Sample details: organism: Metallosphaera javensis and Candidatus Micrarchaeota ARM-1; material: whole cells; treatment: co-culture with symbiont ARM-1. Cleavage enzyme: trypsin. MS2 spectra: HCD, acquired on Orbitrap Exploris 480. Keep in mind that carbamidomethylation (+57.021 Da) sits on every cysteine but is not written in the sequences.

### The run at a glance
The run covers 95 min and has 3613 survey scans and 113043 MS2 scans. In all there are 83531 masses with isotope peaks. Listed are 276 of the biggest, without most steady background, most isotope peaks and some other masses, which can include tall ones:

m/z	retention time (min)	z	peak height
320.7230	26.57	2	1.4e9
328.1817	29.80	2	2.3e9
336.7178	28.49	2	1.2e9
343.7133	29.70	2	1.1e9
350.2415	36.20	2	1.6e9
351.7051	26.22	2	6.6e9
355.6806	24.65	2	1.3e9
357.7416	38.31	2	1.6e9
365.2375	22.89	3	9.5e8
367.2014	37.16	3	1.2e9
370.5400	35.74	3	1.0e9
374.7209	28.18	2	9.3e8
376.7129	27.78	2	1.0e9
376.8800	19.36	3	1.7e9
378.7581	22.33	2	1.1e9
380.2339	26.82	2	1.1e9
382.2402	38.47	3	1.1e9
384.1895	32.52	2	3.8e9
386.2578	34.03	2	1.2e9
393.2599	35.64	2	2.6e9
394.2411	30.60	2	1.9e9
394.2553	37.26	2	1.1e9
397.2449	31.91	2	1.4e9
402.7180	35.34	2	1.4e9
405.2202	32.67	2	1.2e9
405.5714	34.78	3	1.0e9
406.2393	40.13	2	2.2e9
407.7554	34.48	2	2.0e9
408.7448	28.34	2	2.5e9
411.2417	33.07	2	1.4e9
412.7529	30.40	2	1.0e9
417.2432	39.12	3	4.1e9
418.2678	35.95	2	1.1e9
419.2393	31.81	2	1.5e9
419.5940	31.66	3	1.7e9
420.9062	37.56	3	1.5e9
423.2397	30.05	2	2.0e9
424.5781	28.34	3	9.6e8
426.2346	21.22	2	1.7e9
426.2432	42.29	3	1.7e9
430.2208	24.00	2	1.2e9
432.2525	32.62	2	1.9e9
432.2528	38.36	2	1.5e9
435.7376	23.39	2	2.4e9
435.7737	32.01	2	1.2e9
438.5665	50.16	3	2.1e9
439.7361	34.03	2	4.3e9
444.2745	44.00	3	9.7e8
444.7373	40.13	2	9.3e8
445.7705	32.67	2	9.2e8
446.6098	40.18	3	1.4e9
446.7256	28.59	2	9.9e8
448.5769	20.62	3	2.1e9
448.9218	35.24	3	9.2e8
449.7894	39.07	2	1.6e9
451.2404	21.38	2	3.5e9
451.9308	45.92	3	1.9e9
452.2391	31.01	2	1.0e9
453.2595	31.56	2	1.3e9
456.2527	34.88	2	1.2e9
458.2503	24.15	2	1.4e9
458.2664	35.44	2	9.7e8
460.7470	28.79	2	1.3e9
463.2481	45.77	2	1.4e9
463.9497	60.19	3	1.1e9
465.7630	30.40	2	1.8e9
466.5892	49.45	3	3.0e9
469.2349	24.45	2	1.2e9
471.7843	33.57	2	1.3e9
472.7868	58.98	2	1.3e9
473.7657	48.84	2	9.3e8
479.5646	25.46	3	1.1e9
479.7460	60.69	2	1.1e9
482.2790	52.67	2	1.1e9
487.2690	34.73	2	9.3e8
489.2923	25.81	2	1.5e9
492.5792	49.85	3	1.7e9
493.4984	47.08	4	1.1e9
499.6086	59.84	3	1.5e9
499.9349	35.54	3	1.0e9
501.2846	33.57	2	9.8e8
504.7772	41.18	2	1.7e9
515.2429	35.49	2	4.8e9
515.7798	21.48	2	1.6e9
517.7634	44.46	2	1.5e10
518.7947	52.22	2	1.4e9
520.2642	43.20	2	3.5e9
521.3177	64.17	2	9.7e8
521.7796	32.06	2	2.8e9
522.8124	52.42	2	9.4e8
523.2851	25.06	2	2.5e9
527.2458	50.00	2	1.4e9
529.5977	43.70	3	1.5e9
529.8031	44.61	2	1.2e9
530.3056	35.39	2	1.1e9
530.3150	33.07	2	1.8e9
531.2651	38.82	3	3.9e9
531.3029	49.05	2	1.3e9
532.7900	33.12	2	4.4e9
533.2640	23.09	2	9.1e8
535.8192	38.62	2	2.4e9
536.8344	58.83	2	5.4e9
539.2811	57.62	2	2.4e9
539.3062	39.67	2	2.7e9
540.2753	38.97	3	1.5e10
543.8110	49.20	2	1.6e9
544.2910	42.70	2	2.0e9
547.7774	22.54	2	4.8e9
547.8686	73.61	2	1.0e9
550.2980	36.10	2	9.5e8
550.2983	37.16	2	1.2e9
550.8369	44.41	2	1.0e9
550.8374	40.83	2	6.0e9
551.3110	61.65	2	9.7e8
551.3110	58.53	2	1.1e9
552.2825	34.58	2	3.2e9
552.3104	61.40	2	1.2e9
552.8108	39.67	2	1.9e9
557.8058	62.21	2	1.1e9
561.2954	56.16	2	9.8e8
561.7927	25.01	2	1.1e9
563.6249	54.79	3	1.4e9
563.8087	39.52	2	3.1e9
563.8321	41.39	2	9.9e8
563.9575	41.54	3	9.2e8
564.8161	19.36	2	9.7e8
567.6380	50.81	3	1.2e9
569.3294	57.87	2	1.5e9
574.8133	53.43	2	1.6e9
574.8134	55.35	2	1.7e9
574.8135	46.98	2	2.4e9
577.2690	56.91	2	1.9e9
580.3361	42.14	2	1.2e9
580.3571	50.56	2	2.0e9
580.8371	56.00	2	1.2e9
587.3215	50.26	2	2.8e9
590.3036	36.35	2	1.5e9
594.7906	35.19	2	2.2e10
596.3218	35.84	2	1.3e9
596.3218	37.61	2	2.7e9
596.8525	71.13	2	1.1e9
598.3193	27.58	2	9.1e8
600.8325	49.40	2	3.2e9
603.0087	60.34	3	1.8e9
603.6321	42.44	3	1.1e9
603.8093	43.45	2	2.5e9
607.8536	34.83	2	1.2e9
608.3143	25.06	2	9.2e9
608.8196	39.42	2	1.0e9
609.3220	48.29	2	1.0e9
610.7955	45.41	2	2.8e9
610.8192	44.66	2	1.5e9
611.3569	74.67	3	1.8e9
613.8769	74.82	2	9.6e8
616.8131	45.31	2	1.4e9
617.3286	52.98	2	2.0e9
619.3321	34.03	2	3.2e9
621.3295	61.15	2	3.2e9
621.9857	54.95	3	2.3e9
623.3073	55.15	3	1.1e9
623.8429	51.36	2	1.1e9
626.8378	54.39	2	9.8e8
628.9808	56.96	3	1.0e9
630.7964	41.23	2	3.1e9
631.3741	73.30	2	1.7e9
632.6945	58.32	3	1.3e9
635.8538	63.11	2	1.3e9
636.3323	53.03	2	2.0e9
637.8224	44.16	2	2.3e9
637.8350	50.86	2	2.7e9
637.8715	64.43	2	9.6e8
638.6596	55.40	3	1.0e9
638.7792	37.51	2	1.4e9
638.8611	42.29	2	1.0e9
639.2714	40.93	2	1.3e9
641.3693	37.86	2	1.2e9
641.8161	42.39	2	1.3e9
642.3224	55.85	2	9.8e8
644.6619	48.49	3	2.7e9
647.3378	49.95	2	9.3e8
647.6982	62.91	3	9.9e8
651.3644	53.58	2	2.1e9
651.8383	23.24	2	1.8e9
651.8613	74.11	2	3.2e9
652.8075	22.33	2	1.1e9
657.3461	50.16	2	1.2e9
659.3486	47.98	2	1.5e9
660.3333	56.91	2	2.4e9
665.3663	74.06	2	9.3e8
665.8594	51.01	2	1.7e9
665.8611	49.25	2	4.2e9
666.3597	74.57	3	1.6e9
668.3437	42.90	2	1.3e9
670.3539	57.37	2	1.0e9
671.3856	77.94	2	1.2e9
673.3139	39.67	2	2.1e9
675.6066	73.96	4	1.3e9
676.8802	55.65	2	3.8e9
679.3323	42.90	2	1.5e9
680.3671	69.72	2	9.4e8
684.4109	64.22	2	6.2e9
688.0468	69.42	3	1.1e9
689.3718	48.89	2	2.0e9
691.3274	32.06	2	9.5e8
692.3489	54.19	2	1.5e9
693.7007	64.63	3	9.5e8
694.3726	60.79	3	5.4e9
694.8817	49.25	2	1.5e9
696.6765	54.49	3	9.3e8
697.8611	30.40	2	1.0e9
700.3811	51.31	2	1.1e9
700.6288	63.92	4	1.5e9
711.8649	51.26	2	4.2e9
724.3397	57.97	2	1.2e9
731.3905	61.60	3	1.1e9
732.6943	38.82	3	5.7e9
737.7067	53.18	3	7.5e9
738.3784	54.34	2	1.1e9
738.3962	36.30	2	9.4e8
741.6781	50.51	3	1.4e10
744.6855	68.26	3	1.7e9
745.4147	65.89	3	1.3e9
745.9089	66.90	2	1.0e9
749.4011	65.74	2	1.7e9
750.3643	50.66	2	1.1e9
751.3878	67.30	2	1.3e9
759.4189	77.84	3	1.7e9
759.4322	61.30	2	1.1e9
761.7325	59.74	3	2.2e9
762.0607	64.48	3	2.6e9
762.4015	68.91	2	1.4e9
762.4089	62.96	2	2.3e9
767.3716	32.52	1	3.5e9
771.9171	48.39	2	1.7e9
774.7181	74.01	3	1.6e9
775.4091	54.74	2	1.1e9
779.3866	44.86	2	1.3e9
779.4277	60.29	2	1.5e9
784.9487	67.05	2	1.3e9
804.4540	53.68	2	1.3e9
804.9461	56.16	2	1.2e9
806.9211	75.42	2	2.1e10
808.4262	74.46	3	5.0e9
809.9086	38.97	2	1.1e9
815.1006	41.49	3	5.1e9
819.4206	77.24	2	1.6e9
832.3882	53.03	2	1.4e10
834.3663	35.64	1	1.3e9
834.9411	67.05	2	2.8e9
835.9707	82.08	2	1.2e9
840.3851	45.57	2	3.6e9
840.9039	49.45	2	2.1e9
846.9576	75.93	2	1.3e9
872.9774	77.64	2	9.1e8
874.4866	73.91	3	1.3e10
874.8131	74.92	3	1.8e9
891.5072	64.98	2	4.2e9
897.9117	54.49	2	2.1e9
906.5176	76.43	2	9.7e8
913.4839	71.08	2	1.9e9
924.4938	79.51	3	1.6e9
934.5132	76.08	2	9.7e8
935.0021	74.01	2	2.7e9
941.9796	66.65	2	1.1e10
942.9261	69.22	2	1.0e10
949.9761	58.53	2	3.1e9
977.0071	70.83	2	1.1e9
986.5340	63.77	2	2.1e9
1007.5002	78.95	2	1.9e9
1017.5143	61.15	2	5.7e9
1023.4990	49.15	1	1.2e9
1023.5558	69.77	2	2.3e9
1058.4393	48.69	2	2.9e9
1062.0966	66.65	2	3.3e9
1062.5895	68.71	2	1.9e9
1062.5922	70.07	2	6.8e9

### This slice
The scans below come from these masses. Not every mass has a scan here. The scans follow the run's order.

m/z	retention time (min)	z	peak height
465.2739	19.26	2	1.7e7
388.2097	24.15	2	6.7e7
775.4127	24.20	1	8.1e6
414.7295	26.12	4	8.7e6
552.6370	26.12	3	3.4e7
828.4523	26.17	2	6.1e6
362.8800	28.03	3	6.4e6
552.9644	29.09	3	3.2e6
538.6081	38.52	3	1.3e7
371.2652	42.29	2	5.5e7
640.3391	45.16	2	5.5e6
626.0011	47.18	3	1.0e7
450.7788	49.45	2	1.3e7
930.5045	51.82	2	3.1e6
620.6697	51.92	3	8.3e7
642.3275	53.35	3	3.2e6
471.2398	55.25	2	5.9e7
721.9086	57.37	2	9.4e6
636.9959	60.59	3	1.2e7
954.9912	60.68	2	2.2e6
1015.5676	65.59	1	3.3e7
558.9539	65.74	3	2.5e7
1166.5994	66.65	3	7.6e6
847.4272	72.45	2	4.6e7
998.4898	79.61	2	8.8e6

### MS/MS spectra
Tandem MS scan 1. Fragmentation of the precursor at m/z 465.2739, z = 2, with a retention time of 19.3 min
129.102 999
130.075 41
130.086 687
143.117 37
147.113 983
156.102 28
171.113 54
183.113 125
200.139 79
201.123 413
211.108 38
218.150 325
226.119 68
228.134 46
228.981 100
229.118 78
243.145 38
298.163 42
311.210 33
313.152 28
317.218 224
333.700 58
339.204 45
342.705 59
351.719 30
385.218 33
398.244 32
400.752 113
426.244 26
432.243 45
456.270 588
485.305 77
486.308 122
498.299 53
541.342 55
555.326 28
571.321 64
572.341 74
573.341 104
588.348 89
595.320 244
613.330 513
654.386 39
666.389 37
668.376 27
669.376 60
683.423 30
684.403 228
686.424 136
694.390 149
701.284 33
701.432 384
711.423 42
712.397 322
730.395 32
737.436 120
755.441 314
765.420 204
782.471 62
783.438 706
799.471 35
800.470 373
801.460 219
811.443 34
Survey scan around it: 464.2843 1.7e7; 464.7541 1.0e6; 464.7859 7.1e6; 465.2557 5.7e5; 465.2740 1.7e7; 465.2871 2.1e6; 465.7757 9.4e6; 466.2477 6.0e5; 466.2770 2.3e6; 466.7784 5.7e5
Hits:
  EVIRDVAK | 99%
Identified fragments:
| m/z | ion |
|---|---|
| 129.10 | y1-H2O |
| 147.11 | y1 |
| 783.44 | b7 |
| 130.09 | y1-NH3 |
| 456.27 | p-H2O²⁺ |
| 613.33 | b5 |
| 201.12 | a2 |
| 701.43 | y6 |
| 218.15 | y2 |
| 712.40 | b6 |
| 755.44 | a7 |
| 595.32 | b5-H2O |
| 684.40 | y6-NH3 |
| 317.22 | y3 |
| 765.42 | b7-H2O |
| 694.39 | b6-H2O |
| 400.75 | y7²⁺ |
| 588.35 | y5 |
| 200.14 | y2-H2O |
| 229.12 | b2 |
| 571.32 | y5-NH3 |
| 342.71 | y6-NH3²⁺ |
| 171.11 | int VA |
| 498.30 | b4 |
| 432.24 | y4 |
| 298.16 | b5-H2O²⁺ |
| 211.11 | b2-H2O |
| 143.12 | int VA-CO |
| 385.22 | int IRD |
| 683.42 | y6-H2O |

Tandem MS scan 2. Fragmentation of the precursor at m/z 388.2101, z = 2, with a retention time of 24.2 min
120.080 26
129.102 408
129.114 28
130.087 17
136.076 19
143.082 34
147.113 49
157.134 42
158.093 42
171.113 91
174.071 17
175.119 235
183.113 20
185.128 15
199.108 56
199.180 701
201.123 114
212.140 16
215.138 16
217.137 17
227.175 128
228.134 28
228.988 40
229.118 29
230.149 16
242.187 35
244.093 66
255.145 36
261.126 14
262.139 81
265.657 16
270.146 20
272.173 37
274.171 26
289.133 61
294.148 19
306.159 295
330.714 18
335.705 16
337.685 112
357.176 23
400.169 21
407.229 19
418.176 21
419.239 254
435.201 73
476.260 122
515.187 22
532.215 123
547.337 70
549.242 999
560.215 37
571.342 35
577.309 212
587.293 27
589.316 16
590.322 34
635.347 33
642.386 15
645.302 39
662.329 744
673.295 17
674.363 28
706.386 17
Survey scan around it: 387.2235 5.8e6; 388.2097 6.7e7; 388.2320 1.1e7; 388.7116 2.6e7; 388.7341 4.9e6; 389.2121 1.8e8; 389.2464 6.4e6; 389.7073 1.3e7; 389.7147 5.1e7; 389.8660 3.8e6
Hits:
  TPTGFPR | 90%
Identified fragments:
| m/z | ion |
|---|---|
| 419.24 | y3 |
| 175.12 | y1 |
| 577.31 | y5 |
| 476.26 | y4 |
| 337.69 | y6²⁺ |
| 171.11 | a2 |
| 199.11 | b2 |
| 158.09 | y1-NH3 |
| 272.17 | y2 |
| 255.15 | y2-NH3 |
| 674.36 | y6 |
| 129.11 | immonium R |
| 120.08 | immonium F |
| 357.18 | b4 |

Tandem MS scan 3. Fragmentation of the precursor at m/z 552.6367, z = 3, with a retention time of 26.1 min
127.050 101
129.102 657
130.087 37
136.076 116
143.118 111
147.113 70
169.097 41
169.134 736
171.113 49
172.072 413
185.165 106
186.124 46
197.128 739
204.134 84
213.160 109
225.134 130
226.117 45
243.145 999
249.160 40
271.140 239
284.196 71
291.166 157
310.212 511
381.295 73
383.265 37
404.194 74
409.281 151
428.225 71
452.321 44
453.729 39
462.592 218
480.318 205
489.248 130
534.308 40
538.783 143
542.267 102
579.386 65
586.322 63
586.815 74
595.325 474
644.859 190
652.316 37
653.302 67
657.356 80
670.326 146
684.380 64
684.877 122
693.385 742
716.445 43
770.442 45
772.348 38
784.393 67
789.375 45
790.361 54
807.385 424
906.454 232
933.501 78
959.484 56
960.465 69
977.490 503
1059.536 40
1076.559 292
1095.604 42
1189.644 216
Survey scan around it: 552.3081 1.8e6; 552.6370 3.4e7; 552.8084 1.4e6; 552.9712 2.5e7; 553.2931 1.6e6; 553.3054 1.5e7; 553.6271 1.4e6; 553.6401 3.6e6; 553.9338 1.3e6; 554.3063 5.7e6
Hits:
  GGGVPVLVAVHQNHSGK | 99%
Identified fragments:
| m/z | ion |
|---|---|
| 243.15 | a4 |
| 693.39 | y13²⁺ |
| 197.13 | int VP |
| 169.13 | int VP-CO |
| 129.10 | y1-H2O |
| 310.21 | int PVL |
| 977.49 | y9 |
| 595.33 | y11²⁺ |
| 807.39 | y7 |
| 172.07 | b3 |
| 1076.56 | y10 |
| 271.14 | b4 |
| 906.45 | y8 |
| 1189.64 | y11 |
| 480.32 | int PVLVA |
| 644.86 | y12²⁺ |
| 291.17 | y3 |
| 409.28 | int VPVL |
| 670.33 | y6 |
| 538.78 | y10²⁺ |
| 489.25 | y9²⁺ |
| 684.88 | y13-NH3²⁺ |
| 143.12 | int VA-CO |
| 213.16 | int VL |
| 185.17 | int VL-CO |
| 542.27 | y5 |
| 204.13 | y2 |
| 404.19 | y7²⁺ |
| 586.82 | y11-NH3²⁺ |
| 284.20 | int LVA |
| 428.23 | y4 |
| 147.11 | y1 |
| 960.47 | y9-NH3 |
| 653.30 | y6-NH3 |
| 579.39 | int PVLVAV |
| 684.38 | y13-H2O²⁺ |
| 586.32 | y11-H2O²⁺ |
| 959.48 | y9-H2O |
| 790.36 | y7-NH3 |
| 171.11 | int VA |
| 186.12 | y2-H2O |
| 789.38 | y7-H2O |
| 1059.54 | y10-NH3 |
| 453.73 | y8²⁺ |
| 130.09 | y1-NH3 |
| 383.27 | int VLVA |
| 652.32 | y6-H2O |

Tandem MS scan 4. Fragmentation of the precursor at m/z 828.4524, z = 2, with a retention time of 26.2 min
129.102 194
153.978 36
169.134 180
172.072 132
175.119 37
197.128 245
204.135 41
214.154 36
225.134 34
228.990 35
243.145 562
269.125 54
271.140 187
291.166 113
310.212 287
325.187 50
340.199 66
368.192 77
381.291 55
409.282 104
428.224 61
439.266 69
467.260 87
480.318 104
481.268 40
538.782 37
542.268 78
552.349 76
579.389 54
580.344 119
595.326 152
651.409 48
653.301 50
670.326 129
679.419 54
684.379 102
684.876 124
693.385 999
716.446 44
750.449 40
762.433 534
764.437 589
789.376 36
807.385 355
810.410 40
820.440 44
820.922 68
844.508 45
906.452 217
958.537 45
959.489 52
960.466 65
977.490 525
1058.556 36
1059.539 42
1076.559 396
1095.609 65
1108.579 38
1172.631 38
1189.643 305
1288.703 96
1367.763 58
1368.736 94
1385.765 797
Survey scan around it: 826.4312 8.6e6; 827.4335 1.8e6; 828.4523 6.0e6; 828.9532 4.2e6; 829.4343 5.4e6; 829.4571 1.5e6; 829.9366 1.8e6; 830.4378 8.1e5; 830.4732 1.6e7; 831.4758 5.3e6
The same neutral mass as scan 3, at another charge and at about the same time. Shared peaks include scan 3's y7, y8, y9, y10, y10²⁺, y11, y11²⁺ and y13²⁺.
Hits:
  GGGVPVLVAVHQNHSGK | 99%
Identified fragments:
| m/z | ion |
|---|---|
| 693.39 | y13²⁺ |
| 1385.77 | y13 |
| 243.15 | a4 |
| 977.49 | y9 |
| 1076.56 | y10 |
| 807.39 | y7 |
| 1189.64 | y11 |
| 310.21 | int PVL |
| 197.13 | int VP |
| 906.45 | y8 |
| 129.10 | y1-H2O |
| 271.14 | b4 |
| 169.13 | int VP-CO |
| 595.33 | y11²⁺ |
| 172.07 | b3 |
| 670.33 | y6 |
| 684.88 | y13-NH3²⁺ |
| 580.34 | b7 |
| 291.17 | y3 |
| 409.28 | int VPVL |
| 480.32 | int PVLVA |
| 684.38 | y13-H2O²⁺ |
| 1288.70 | y12 |
| 1368.74 | y13-NH3 |
| 467.26 | b6 |
| 542.27 | y5 |
| 368.19 | b5 |
| 552.35 | a7 |
| 439.27 | a6 |
| 340.20 | a5 |
| 960.47 | y9-NH3 |
| 428.22 | y4 |
| 1367.76 | y13-H2O |
| 679.42 | b8 |
| 579.39 | int PVLVAV |
| 959.49 | y9-H2O |
| 653.30 | y6-NH3 |
| 1059.54 | y10-NH3 |
| 204.14 | y2 |
| 750.45 | b9 |
| 538.78 | y10²⁺ |
| 1058.56 | y10-H2O |
| 789.38 | y7-H2O |

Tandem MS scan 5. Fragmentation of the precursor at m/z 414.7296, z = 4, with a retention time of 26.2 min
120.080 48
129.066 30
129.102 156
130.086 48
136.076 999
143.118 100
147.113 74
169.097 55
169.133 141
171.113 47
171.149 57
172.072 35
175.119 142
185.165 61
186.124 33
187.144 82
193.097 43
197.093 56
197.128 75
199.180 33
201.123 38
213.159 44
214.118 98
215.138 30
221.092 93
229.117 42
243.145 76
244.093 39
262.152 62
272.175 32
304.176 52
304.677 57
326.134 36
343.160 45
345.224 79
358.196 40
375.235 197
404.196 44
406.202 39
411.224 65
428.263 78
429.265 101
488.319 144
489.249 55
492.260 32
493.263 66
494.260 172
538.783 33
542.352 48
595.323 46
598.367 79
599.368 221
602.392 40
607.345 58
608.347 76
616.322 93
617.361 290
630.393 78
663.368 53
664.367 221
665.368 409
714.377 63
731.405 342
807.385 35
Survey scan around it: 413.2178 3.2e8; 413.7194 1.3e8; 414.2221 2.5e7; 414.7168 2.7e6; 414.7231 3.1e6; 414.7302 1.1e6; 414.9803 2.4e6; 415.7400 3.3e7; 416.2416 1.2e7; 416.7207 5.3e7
Same neutral mass as scan 4, at another charge and at about the same time. Recurring here: scan 4's b3, y7, y10²⁺ and y11²⁺.
Hits:
  GGGVPVLVAVHQNHSGK | 90%
Identified fragments:
| m/z | ion |
|---|---|
| 129.10 | y1-H2O |
| 147.11 | y1 |
| 489.25 | y9²⁺ |
| 130.09 | y1-NH3 |
| 595.32 | y11²⁺ |
| 404.20 | y7²⁺ |
| 807.39 | y7 |
| 172.07 | b3 |
| 538.78 | y10²⁺ |
| 186.12 | y2-H2O |

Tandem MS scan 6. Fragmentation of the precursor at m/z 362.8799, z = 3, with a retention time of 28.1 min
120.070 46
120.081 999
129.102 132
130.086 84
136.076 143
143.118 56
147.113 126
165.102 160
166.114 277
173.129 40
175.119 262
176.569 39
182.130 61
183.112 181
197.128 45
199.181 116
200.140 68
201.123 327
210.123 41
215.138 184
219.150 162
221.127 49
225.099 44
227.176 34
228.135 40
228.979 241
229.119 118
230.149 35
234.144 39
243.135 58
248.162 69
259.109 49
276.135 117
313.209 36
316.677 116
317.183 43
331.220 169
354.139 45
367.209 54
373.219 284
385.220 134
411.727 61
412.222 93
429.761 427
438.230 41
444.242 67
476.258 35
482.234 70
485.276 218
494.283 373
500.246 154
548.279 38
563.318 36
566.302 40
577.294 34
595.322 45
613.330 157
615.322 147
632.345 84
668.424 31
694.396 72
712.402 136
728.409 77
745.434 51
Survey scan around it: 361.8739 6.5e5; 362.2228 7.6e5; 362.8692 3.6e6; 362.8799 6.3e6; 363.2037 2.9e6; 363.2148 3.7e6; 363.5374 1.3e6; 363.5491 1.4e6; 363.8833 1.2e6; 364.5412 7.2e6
Hits:
  VEIISVDRR | 99%
Identified fragments:
| m/z | ion |
|---|---|
| 429.76 | y7²⁺ |
| 494.28 | y8²⁺ |
| 201.12 | a2 |
| 373.22 | y6²⁺ |
| 166.11 | y2²⁺ |
| 175.12 | y1 |
| 485.28 | y8-H2O²⁺ |
| 331.22 | y2 |
| 615.32 | y5-NH3 |
| 229.12 | b2 |
| 316.68 | y5²⁺ |
| 632.35 | y5 |
| 728.41 | y6-NH3 |
| 745.43 | y6 |
| 313.21 | y2-H2O |
Apparently also in the isolation window: VFQVLDHTK, charge 3, m/z 362.87; its peaks: y1 147.11, y2 248.16, y3 385.22, y4 500.25, y5 613.33, y6 712.40

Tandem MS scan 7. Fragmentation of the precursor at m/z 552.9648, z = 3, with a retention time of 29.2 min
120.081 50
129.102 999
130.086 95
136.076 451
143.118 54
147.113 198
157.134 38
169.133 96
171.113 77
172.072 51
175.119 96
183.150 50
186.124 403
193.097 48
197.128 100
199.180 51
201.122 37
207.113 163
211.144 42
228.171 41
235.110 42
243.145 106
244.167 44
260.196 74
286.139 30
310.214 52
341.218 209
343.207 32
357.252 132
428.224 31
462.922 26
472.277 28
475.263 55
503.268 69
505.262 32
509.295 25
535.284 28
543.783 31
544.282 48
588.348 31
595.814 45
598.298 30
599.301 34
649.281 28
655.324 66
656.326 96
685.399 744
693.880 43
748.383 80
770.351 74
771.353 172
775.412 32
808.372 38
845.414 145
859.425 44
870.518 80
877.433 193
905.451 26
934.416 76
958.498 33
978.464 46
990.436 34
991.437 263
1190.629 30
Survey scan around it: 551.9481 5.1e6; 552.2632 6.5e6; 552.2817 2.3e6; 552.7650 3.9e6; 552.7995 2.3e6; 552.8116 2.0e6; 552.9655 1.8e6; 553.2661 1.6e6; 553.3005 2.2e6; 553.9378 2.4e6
Compared with scan 4, the neutral mass is about 0.98 Da heavier. Shared peaks include scan 4's b3 and y4. Moved by the same mass, divided by the ion's charge: scan 4's y7 to 808.37, y11 to 1190.63, y11²⁺ to 595.81, y13²⁺ to 693.88.
Hits:
  GGGVPVLVAVHQN[Deamidated]HSGK | 50%
  GGGVPVLVAVHQ[Deamidated]NHSGK | 30%
Localization is not certain.
Identified fragments, assuming the first:
| m/z | ion |
|---|---|
| 129.10 | y1-H2O |
| 186.12 | y2-H2O |
| 147.11 | y1 |
| 130.09 | y1-NH3 |
| 172.07 | b3 |
| 595.81 | y11²⁺ |
| 693.88 | y13²⁺ |
| 808.37 | y7 |
| 428.22 | y4 |
| 1190.63 | y11 |

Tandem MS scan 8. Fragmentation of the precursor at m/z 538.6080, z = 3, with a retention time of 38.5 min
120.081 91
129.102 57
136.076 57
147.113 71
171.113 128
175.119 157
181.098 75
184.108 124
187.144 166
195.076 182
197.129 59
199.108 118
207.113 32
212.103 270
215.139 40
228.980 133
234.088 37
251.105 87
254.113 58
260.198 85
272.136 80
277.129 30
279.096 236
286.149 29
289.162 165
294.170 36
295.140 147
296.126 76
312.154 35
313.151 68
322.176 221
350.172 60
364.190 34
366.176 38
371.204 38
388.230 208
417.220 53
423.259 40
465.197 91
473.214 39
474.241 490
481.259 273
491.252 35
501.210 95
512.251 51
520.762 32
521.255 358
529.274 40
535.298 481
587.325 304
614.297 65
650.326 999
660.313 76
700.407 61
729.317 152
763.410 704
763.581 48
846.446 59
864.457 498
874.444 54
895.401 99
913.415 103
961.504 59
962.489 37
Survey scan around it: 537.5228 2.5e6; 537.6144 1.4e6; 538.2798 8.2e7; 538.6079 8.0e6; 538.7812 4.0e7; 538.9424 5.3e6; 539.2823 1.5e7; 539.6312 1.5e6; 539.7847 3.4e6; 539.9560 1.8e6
Hits:
  AYEHIDPSLLGNQR as its M+1 isotope | 99%
Identified fragments:
| m/z | ion |
|---|---|
| 474.24 | y4 |
| 587.33 | y5 |
| 175.12 | y1 |
| 729.32 | b6 |
| 913.42 | b8 |
| 895.40 | b8-H2O |
| 501.21 | b4 |
| 251.11 | b4²⁺ |
| 614.30 | b5 |
| 700.41 | y6 |
| 136.08 | immonium Y |
| 417.22 | y3 |
| 473.21 | a4 |
| 366.18 | int HID |
| 294.17 | y5²⁺ |
| 491.25 | y9-H2O²⁺ |
| 207.11 | a2 |
| 286.15 | y2-NH3 |

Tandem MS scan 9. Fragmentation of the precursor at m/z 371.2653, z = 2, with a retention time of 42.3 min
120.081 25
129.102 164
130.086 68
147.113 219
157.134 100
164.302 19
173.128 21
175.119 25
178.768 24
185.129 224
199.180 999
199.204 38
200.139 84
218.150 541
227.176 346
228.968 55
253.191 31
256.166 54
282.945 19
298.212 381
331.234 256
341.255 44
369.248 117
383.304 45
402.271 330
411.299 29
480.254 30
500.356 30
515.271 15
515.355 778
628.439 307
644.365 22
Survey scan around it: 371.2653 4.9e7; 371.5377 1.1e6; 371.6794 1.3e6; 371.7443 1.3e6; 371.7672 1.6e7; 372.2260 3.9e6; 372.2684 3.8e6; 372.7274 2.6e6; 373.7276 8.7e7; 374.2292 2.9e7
Hits:
  LLLAIAK | 95%
Identified fragments:
| m/z | ion |
|---|---|
| 199.18 | a2 |
| 515.36 | y5 |
| 218.15 | y2 |
| 298.21 | int LLA |
| 227.18 | b2 |
| 402.27 | y4 |
| 628.44 | y6 |
| 331.23 | y3 |
| 185.13 | int LA |
| 147.11 | y1 |
| 129.10 | y1-H2O |
| 369.25 | int LAIA |
| 157.13 | int LA-CO |
| 200.14 | y2-H2O |
| 130.09 | y1-NH3 |
| 256.17 | int AIA |
| 383.30 | a4 |
| 411.30 | b4 |

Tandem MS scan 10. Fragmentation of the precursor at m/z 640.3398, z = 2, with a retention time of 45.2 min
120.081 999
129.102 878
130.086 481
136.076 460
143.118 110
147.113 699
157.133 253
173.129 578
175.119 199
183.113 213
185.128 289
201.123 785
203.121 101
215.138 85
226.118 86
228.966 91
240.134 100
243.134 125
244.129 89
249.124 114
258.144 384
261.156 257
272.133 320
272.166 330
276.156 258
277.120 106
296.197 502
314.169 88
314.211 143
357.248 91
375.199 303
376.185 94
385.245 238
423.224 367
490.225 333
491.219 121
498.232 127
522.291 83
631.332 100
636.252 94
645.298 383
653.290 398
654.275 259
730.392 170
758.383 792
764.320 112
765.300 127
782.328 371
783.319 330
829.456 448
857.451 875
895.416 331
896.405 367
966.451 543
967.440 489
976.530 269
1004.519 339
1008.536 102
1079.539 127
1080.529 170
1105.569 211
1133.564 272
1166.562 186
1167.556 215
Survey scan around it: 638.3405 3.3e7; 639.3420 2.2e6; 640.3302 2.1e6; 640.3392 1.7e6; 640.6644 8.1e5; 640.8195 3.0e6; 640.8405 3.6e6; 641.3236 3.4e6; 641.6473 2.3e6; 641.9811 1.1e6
Hits:
  RDPEFLVFEK | 99%
Identified fragments:
| m/z | ion |
|---|---|
| 120.08 | immonium F |
| 129.10 | y1-H2O |
| 857.45 | b7 |
| 758.38 | b6 |
| 147.11 | y1 |
| 130.09 | y1-NH3 |
| 829.46 | a7 |
| 258.14 | y2-H2O |
| 645.30 | b5 |
| 423.22 | y3 |
| 1004.52 | b8 |
| 272.13 | b2 |
| 1133.56 | b9 |
| 976.53 | a8 |
| 276.16 | y2 |
| 1105.57 | a9 |
| 730.39 | a6 |
| 498.23 | b4 |
| 1008.54 | y8 |
| 631.33 | p-H2O²⁺ |
| 376.19 | int VFE |
| 522.29 | y4 |

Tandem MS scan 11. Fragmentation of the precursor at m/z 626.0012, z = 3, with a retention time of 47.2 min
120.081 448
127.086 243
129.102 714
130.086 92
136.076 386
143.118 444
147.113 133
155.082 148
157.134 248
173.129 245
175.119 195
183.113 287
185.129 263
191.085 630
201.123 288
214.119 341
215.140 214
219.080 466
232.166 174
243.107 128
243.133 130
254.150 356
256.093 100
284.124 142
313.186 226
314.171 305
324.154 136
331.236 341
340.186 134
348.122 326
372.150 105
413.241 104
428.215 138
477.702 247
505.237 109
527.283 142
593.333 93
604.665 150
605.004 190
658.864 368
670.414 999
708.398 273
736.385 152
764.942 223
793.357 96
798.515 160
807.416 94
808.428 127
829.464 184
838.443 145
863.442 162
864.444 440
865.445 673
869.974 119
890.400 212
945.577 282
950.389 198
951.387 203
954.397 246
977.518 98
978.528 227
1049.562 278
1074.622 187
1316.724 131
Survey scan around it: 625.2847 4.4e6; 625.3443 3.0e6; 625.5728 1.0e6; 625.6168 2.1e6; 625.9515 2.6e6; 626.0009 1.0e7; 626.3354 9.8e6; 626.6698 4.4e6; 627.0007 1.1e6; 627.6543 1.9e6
Hits:
  M[Oxidation]AELVNQEFKPLEVK[Methyl]A | 90%
Identified fragments:
| m/z | ion |
|---|---|
| 670.41 | y6 |
| 191.09 | a2 |
| 219.08 | b2 |
| 120.08 | immonium F |
| 658.86 | y11²⁺ |
| 331.24 | y3 |
| 348.12 | b3 |
| 314.17 | int AEL |
| 945.58 | y8 |
| 708.40 | y12²⁺ |
| 764.94 | y13²⁺ |
| 215.14 | y2-NH3 |
| 605.00 | p-CH4SO³⁺ iso1 |
| 1074.62 | y9 |
| 829.46 | y14²⁺ |
| 232.17 | y2 |
| 798.52 | y7 |
| 604.67 | p-CH4SO³⁺ |
| 155.08 | b2-CH4SO |
| 284.12 | b3-CH4SO |
| 340.19 | int PLE |
| 1316.72 | y11 |
| 372.15 | int NQE |
| 413.24 | int AELV |
| 593.33 | y10-NH3²⁺ |

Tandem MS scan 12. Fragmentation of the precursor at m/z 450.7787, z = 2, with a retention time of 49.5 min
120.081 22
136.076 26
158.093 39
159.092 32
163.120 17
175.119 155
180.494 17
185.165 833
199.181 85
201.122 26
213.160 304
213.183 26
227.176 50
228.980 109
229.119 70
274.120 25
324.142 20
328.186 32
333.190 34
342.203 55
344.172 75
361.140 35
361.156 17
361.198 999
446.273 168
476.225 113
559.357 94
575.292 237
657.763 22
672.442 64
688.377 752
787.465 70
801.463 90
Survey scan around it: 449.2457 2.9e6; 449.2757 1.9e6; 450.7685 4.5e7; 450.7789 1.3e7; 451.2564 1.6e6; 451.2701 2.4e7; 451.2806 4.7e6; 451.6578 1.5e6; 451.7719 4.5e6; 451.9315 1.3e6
Hits:
  LDLILASR | 98%
Identified fragments:
| m/z | ion |
|---|---|
| 446.27 | y4 |
| 175.12 | y1 |
| 559.36 | y5 |
| 787.47 | y7 |
| 229.12 | b2 |
| 672.44 | y6 |
| 342.20 | b3 |
| 158.09 | y1-NH3 |
| 333.19 | y3 |
| 201.12 | a2 |

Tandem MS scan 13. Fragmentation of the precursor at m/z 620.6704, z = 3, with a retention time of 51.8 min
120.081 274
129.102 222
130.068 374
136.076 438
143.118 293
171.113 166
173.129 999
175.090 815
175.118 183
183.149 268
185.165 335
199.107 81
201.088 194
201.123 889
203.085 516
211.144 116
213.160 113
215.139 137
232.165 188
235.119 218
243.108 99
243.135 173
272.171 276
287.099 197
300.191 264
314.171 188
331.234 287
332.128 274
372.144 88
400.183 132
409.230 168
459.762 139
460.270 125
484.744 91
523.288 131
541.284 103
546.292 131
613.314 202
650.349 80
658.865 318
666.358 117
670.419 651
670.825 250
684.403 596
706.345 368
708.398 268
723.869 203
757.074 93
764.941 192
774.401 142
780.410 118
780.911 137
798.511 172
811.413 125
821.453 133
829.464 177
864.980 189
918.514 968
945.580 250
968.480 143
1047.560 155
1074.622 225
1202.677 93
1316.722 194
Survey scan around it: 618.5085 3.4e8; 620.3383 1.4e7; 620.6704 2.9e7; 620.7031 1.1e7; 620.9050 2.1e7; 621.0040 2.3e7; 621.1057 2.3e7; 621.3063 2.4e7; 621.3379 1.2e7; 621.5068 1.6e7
Compared with scan 11, this peptide measures about 15.99 Da lighter. Recurring here: scan 11's y7, y8, y9, y11, y11²⁺, y12²⁺, y13²⁺ and y14²⁺. Moved by the same mass: scan 11's b2 to 203.09, b3 to 332.13.
Hits:
  MAELVNQEFKPLEVK[Methyl]A | 90%
Identified fragments:
| m/z | ion |
|---|---|
| 175.09 | a2 |
| 670.42 | y6 |
| 203.09 | b2 |
| 658.87 | y11²⁺ |
| 331.23 | y3 |
| 332.13 | b3 |
| 120.08 | immonium F |
| 708.40 | y12²⁺ |
| 945.58 | y8 |
| 1074.62 | y9 |
| 1316.72 | y11 |
| 764.94 | y13²⁺ |
| 864.98 | y15²⁺ |
| 232.17 | y2 |
| 314.17 | int AEL |
| 829.46 | y14²⁺ |
| 798.51 | y7 |
| 215.14 | y2-NH3 |
| 1202.68 | y10 |
| 650.35 | y11-NH3²⁺ |

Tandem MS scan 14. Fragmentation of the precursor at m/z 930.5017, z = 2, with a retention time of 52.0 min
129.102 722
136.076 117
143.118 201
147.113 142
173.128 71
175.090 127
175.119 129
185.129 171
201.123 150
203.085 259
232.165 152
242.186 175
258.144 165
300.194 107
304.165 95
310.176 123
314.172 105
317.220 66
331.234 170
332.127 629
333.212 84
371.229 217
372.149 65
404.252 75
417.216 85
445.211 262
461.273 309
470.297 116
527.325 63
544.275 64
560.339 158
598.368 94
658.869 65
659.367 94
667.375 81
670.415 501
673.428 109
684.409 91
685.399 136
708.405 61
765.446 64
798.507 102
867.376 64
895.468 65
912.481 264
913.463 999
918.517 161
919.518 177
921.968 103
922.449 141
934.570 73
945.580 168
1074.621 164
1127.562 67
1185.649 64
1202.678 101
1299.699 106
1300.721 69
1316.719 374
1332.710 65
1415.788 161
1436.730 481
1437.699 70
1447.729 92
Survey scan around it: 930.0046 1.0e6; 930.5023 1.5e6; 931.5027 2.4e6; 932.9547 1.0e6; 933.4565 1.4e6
Same neutral mass as scan 13, in a different charge state and at about the same time. Shared peaks include scan 13's y6, y7, y8, y9, y10, y11, y11²⁺ and y12²⁺.
Hits:
  MAELVNQEFKPLEVK[Methyl]A | 85%
Identified fragments:
| m/z | ion |
|---|---|
| 332.13 | b3 |
| 670.42 | y6 |
| 1316.72 | y11 |
| 445.21 | b4 |
| 203.09 | b2 |
| 371.23 | int EVK[Methyl] |
| 331.23 | y3 |
| 945.58 | y8 |
| 1074.62 | y9 |
| 1415.79 | y12 |
| 232.17 | y2 |
| 175.09 | a2 |
| 1299.70 | y11-NH3 |
| 314.17 | int AEL |
| 798.51 | y7 |
| 1202.68 | y10 |
| 659.37 | y11²⁺ iso1 |
| 417.22 | a4 |
| 372.15 | int NQE |
| 658.87 | y11²⁺ |
| 544.28 | b5 |
| 1185.65 | y10-NH3 |
| 708.41 | y12²⁺ |

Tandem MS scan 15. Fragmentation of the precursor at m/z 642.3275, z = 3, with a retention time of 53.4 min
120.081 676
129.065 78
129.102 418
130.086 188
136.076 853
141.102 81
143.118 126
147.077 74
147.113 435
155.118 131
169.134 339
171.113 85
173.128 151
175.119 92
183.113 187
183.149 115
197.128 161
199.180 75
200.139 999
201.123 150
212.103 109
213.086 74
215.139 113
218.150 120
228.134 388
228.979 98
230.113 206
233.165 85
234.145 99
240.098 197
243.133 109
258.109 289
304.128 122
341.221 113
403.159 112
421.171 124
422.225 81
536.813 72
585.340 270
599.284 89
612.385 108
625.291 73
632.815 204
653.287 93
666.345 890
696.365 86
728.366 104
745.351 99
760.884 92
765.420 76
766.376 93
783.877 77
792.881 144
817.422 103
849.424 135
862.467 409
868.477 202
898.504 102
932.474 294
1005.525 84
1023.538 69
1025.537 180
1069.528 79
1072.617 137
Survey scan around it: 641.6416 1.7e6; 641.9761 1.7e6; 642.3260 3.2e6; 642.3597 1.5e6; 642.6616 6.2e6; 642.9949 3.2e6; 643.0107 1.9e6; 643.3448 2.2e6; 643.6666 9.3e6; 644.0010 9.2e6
Hits:
  NLIEGSLEHPELM[Oxidation]DLAK | 90%
Identified fragments:
| m/z | ion |
|---|---|
| 200.14 | a2 |
| 147.11 | y1 |
| 129.10 | y1-H2O |
| 228.13 | b2 |
| 932.47 | y8 |
| 868.48 | y8-CH4SO |
| 130.09 | y1-NH3 |
| 201.12 | y2-NH3 |
| 792.88 | y14²⁺ |
| 849.42 | y15²⁺ |
| 218.15 | y2 |
| 341.22 | b3 |
| 728.37 | y13²⁺ |
| 817.42 | y15-CH4SO²⁺ |
| 760.88 | y14-CH4SO²⁺ |
| 696.37 | y13-CH4SO²⁺ |
| 1069.53 | y9 |
| 783.88 | y14-H2O²⁺ |

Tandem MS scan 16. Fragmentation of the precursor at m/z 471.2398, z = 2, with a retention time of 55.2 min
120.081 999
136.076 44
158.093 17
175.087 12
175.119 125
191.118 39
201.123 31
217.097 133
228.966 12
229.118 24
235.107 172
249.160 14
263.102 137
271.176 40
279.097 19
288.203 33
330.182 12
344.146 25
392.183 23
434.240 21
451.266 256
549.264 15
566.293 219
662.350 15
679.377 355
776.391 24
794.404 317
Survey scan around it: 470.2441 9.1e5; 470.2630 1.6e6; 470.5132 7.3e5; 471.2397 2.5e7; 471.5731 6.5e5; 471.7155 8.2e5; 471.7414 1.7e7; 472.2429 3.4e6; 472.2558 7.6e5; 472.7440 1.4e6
Hits:
  FDLDYLR | 99%
Identified fragments:
| m/z | ion |
|---|---|
| 120.08 | immonium F |
| 679.38 | y5 |
| 794.40 | y6 |
| 451.27 | y3 |
| 566.29 | y4 |
| 235.11 | a2 |
| 263.10 | b2 |
| 175.12 | y1 |
| 136.08 | immonium Y |
| 271.18 | y2-NH3 |
| 288.20 | y2 |
| 201.12 | int DL-CO |
| 344.15 | int DLD |
| 229.12 | int DL |
| 776.39 | y6-H2O |
| 392.18 | int LDY |
| 434.24 | y3-NH3 |
| 279.10 | int DY |
| 158.09 | y1-NH3 |
| 549.26 | y4-NH3 |
| 662.35 | y5-NH3 |

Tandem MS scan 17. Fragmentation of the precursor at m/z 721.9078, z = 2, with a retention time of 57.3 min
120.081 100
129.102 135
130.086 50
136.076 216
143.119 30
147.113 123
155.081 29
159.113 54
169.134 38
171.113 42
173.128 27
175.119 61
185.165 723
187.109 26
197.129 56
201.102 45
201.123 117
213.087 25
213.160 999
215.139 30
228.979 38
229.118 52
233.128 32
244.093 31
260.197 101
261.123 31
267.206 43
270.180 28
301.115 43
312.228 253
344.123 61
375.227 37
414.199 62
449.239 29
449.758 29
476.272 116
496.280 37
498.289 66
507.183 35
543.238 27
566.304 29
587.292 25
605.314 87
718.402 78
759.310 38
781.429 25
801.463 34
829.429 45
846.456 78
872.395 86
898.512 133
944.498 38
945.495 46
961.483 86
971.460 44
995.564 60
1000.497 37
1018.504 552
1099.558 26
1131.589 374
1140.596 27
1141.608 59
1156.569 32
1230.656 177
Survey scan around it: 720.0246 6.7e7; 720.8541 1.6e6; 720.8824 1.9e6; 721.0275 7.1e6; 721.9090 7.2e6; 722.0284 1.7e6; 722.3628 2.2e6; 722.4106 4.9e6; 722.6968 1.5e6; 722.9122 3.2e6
Hits:
  VLVIGDQLETDIK | 99%
Identified fragments:
| m/z | ion |
|---|---|
| 213.16 | b2 |
| 185.17 | a2 |
| 1018.50 | y9 |
| 1131.59 | y10 |
| 312.23 | b3 |
| 1230.66 | y11 |
| 129.10 | y1-H2O |
| 147.11 | y1 |
| 201.12 | int DI-CO |
| 476.27 | y4 |
| 260.20 | y2 |
| 605.31 | y5 |
| 961.48 | y8 |
| 846.46 | y7 |
| 718.40 | y6 |
| 414.20 | int IGDQ |
| 229.12 | int DI |
| 130.09 | y1-NH3 |
| 829.43 | y7-NH3 |
| 301.12 | int GDQ |
| 171.11 | int IG |
| 375.23 | y3 |
| 1000.50 | y9-H2O |
| 244.09 | int DQ |
| 143.12 | int IG-CO |
| 566.30 | y10²⁺ |
| 270.18 | int VIG |

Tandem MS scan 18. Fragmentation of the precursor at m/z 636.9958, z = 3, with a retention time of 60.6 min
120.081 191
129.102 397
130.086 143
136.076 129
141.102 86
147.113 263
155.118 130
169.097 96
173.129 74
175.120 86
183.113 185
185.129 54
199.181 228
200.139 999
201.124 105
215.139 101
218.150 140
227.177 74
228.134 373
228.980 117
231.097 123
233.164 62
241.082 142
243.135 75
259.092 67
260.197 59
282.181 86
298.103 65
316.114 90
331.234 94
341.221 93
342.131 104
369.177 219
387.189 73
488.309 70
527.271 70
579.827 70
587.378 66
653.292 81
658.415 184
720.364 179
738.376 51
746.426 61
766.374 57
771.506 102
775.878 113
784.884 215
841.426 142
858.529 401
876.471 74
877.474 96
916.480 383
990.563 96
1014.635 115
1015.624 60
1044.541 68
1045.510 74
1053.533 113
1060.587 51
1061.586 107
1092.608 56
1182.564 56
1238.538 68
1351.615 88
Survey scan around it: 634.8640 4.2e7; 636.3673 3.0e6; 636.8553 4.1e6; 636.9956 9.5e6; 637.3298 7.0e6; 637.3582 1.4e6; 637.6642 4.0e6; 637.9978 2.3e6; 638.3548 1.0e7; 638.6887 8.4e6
Against scan 15, this peptide measures about 16.00 Da lighter. The peaks in common include scan 15's b2, b3, y1 and y2. Moved by the same mass, divided by the ion's charge: scan 15's y8 to 916.48, y9 to 1053.53, y13²⁺ to 720.36, y14²⁺ to 784.88, y15²⁺ to 841.43.
Hits:
  NLIEGSLEHPELMDLAK | 99%
Identified fragments:
| m/z | ion |
|---|---|
| 200.14 | a2 |
| 129.10 | y1-H2O |
| 916.48 | y8 |
| 228.13 | b2 |
| 147.11 | y1 |
| 199.18 | int LI-CO |
| 784.88 | y14²⁺ |
| 720.36 | y13²⁺ |
| 130.09 | y1-NH3 |
| 841.43 | y15²⁺ |
| 218.15 | y2 |
| 1053.53 | y9 |
| 775.88 | y14-H2O²⁺ |
| 201.12 | y2-NH3 |
| 215.14 | int IE-CO |
| 331.23 | y3 |
| 341.22 | b3 |
| 243.14 | int IE |
| 227.18 | int LI |
| 387.19 | int IEGS |
| 527.27 | y9²⁺ |
| 185.13 | int LA |

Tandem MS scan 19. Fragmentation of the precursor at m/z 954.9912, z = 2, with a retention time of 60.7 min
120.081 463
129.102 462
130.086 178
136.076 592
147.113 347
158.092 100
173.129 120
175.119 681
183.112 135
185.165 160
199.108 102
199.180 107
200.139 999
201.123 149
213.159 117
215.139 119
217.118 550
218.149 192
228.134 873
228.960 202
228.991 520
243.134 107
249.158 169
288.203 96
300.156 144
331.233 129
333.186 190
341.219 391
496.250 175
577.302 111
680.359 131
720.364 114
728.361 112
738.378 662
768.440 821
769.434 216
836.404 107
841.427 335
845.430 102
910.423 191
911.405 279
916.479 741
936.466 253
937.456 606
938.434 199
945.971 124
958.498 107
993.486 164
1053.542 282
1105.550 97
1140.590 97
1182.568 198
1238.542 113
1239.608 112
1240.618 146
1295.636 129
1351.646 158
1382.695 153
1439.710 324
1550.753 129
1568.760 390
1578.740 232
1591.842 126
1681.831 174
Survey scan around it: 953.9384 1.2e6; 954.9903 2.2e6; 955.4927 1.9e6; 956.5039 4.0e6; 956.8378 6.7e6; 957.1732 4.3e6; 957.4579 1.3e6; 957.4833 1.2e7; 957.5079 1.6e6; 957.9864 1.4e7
Same neutral mass as scan 18, in a different charge state and at about the same time. Recurring here: scan 18's b3, y1, y2, y3, y8, y9, y13²⁺ and y15²⁺.
Hits:
  NLIEGSLEHPELMDLAK | 99%
Identified fragments:
| m/z | ion |
|---|---|
| 200.14 | a2 |
| 228.13 | b2 |
| 916.48 | y8 |
| 129.10 | y1-H2O |
| 341.22 | b3 |
| 1568.76 | y14 |
| 147.11 | y1 |
| 841.43 | y15²⁺ |
| 1439.71 | y13 |
| 1053.54 | y9 |
| 1578.74 | b14 |
| 1182.57 | y10 |
| 218.15 | y2 |
| 130.09 | y1-NH3 |
| 1681.83 | y15 |
| 993.49 | b9 |
| 1382.70 | y12 |
| 201.12 | y2-NH3 |
| 300.16 | int IEG |
| 331.23 | y3 |
| 1550.75 | y14-H2O |
| 945.97 | p-H2O²⁺ |
| 215.14 | int IE-CO |
| 720.36 | y13²⁺ |
| 577.30 | y5 |
| 243.13 | int IE |

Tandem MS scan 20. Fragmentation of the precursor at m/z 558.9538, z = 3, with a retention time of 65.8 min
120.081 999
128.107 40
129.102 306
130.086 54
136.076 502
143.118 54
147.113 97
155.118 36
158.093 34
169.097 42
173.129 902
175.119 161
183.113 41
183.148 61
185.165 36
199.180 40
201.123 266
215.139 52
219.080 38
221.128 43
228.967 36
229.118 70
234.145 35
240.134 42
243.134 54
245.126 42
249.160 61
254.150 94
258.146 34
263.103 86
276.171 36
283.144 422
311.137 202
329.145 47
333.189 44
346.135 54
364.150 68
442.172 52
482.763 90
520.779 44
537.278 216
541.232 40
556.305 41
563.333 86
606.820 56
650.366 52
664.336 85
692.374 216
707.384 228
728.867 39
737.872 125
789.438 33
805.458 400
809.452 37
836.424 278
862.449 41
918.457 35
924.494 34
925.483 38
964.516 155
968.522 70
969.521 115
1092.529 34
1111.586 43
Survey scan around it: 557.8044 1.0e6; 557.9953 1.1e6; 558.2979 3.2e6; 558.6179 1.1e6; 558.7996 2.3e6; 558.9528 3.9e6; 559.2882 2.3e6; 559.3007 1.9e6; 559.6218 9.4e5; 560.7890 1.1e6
Hits:
  SLFDTFKEGIGFSAR | 99%
Identified fragments:
| m/z | ion |
|---|---|
| 120.08 | immonium F |
| 173.13 | a2 |
| 836.42 | y8 |
| 201.12 | b2 |
| 707.38 | y7 |
| 537.28 | y5 |
| 175.12 | y1 |
| 964.52 | y9 |
| 737.87 | y13²⁺ |
| 482.76 | y9²⁺ |
| 263.10 | int FD |
| 664.34 | y12²⁺ |
| 364.15 | int FDT |
| 606.82 | y11²⁺ |
| 650.37 | y6 |
| 333.19 | y3 |
| 1111.59 | y10 |
| 240.13 | int KE-H2O |
| 183.11 | b2-H2O |
| 728.87 | y13-H2O²⁺ |
| 276.17 | int FK |
| 158.09 | y1-NH3 |
| 258.15 | int KE |

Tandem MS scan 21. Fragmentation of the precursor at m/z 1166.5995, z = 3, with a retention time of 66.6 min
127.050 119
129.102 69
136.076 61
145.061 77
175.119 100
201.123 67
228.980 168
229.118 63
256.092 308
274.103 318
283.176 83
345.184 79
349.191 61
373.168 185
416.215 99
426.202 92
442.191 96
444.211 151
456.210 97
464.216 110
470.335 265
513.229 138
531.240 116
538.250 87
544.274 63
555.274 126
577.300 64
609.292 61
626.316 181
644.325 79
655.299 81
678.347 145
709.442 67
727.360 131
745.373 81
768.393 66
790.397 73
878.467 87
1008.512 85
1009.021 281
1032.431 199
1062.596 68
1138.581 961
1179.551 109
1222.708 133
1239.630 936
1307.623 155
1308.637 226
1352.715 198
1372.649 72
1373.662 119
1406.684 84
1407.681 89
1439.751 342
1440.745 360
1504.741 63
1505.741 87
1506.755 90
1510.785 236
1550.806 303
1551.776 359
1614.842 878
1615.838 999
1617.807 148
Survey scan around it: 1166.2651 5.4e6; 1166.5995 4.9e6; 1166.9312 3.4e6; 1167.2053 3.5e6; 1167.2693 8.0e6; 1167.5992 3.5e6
Hits: no peptide assigned

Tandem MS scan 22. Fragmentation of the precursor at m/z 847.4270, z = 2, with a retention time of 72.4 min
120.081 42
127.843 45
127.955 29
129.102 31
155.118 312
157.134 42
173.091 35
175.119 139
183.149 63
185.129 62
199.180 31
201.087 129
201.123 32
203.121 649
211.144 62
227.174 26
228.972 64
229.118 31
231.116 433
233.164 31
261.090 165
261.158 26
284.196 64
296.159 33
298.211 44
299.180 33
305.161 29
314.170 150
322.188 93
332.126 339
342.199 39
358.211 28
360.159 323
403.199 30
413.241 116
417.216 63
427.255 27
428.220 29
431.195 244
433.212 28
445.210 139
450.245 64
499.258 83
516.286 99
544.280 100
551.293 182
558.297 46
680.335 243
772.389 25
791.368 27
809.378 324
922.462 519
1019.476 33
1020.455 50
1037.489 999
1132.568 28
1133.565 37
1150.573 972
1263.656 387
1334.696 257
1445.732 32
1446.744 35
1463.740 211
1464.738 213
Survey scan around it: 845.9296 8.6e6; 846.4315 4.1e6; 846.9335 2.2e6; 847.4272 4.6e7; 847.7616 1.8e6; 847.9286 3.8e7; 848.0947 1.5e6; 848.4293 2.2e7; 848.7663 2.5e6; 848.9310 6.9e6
Hits:
  VMEALLDLEETQFR | 99%
Identified fragments:
| m/z | ion |
|---|---|
| 1037.49 | y8 |
| 1150.57 | y9 |
| 203.12 | a2 |
| 922.46 | y7 |
| 231.12 | b2 |
| 1263.66 | y10 |
| 332.13 | int MEA |
| 809.38 | y6 |
| 360.16 | b3 |
| 1334.70 | y11 |
| 431.20 | b4 |
| 680.34 | y5 |
| 1464.74 | y12 iso1 |
| 1463.74 | y12 |
| 551.29 | y4 |
| 261.09 | int ME |
| 314.17 | int EAL |
| 175.12 | y1 |
| 445.21 | int MEAL |
| 201.09 | int EA |
| 413.24 | int ALLD |
| 544.28 | b5 |
| 516.29 | a5 |
| 322.19 | y2 |
| 450.25 | y3 |
| 185.13 | int AL |
| 1020.46 | y8-NH3 |
| 298.21 | int ALL |
| 120.08 | immonium F |
| 157.13 | int AL-CO |
| 342.20 | int LLD |
| 1133.57 | y9-H2O iso1 |
| 173.09 | int EA-CO |
| 1446.74 | y12-H2O iso1 |
| 1019.48 | y8-H2O |
| 296.16 | int EAL-H2O |
| 1445.73 | y12-H2O |
| 201.12 | int LD-CO |
| 199.18 | int LL-CO |
| 229.12 | int LD |
| 403.20 | a4 |
| 305.16 | y2-NH3 |
| 1132.57 | y9-H2O |
| 791.37 | y6-H2O |
| 427.26 | int EALL |
| 227.17 | int LL |
| 772.39 | b7 |

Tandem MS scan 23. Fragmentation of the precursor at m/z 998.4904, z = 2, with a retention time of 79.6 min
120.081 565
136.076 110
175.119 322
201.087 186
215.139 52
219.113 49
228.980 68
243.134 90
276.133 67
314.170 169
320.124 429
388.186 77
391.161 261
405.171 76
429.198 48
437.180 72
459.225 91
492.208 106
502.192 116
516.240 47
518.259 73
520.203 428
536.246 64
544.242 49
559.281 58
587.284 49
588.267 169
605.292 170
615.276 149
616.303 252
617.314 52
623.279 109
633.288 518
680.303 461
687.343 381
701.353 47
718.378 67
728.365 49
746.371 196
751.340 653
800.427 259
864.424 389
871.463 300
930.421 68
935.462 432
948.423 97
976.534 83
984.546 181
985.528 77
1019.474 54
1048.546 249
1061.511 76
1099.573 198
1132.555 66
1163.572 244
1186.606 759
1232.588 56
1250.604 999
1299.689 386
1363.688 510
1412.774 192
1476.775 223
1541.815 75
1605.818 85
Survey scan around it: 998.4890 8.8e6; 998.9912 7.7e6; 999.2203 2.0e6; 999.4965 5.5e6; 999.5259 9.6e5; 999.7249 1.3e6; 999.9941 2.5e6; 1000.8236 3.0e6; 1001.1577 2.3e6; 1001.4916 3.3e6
Hits:
  DGFAELISDLAIAGSVM[Oxidation]DR | 99%
Identified fragments:
| m/z | ion |
|---|---|
| 1250.60 | y12 |
| 1186.61 | y12-CH4SO |
| 751.34 | y7 |
| 120.08 | immonium F |
| 633.29 | b6 |
| 1363.69 | y13 |
| 680.30 | y6 |
| 935.46 | y9 |
| 320.12 | b3 |
| 520.20 | b5 |
| 864.42 | y8 |
| 1299.69 | y13-CH4SO |
| 687.34 | y7-CH4SO |
| 175.12 | y1 |
| 871.46 | y9-CH4SO |
| 391.16 | b4 |
| 800.43 | y8-CH4SO |
| 616.30 | y6-CH4SO |
| 1048.55 | y10 |
| 1163.57 | y11 |
| 1476.78 | y14 |
| 1099.57 | y11-CH4SO |
| 746.37 | b7 |
| 1412.77 | y14-CH4SO |
| 201.09 | int AE |
| 984.55 | y10-CH4SO |
| 605.29 | a6 |
| 314.17 | int AEL |
| 615.28 | b6-H2O |
| 502.19 | b5-H2O |
| 623.28 | y5 |
| 492.21 | a5 |
| 948.42 | b9 |
| 459.23 | y9-H2O²⁺ |
| 243.13 | int EL |
| 1605.82 | y15 |
| 1061.51 | b10 |
| 1541.82 | y15-CH4SO |
| 437.18 | y3 |
| 930.42 | b9-H2O |
| 718.38 | a7 |
| 276.13 | int GFA |
| 1132.56 | b11 |
| 536.25 | y4 |
| 559.28 | y5-CH4SO |
| 1232.59 | y12-H2O |
| 215.14 | int EL-CO |
| 219.11 | int FA |
| 728.37 | b7-H2O |

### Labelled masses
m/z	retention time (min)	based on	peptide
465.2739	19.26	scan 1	EVIRDVAK
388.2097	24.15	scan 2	TPTGFPR
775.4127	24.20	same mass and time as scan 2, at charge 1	TPTGFPR
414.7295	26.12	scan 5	GGGVPVLVAVHQNHSGK
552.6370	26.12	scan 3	GGGVPVLVAVHQNHSGK
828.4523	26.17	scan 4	GGGVPVLVAVHQNHSGK
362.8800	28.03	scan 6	VEIISVDRR
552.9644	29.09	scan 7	GGGVPVLVAVHQN[Deamidated]HSGK (uncertain)
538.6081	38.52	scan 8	AYEHIDPSLLGNQR as its M+1 isotope
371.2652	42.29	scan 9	LLLAIAK
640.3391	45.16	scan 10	RDPEFLVFEK
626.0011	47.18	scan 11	M[Oxidation]AELVNQEFKPLEVK[Methyl]A
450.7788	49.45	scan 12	LDLILASR
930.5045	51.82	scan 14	MAELVNQEFKPLEVK[Methyl]A
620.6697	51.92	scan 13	MAELVNQEFKPLEVK[Methyl]A
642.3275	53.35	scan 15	NLIEGSLEHPELM[Oxidation]DLAK
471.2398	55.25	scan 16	FDLDYLR
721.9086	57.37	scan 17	VLVIGDQLETDIK
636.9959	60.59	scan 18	NLIEGSLEHPELMDLAK
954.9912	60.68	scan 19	NLIEGSLEHPELMDLAK
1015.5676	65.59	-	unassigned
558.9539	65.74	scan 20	SLFDTFKEGIGFSAR
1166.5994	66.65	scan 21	unassigned
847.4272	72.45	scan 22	VMEALLDLEETQFR
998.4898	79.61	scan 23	DGFAELISDLAIAGSVM[Oxidation]DR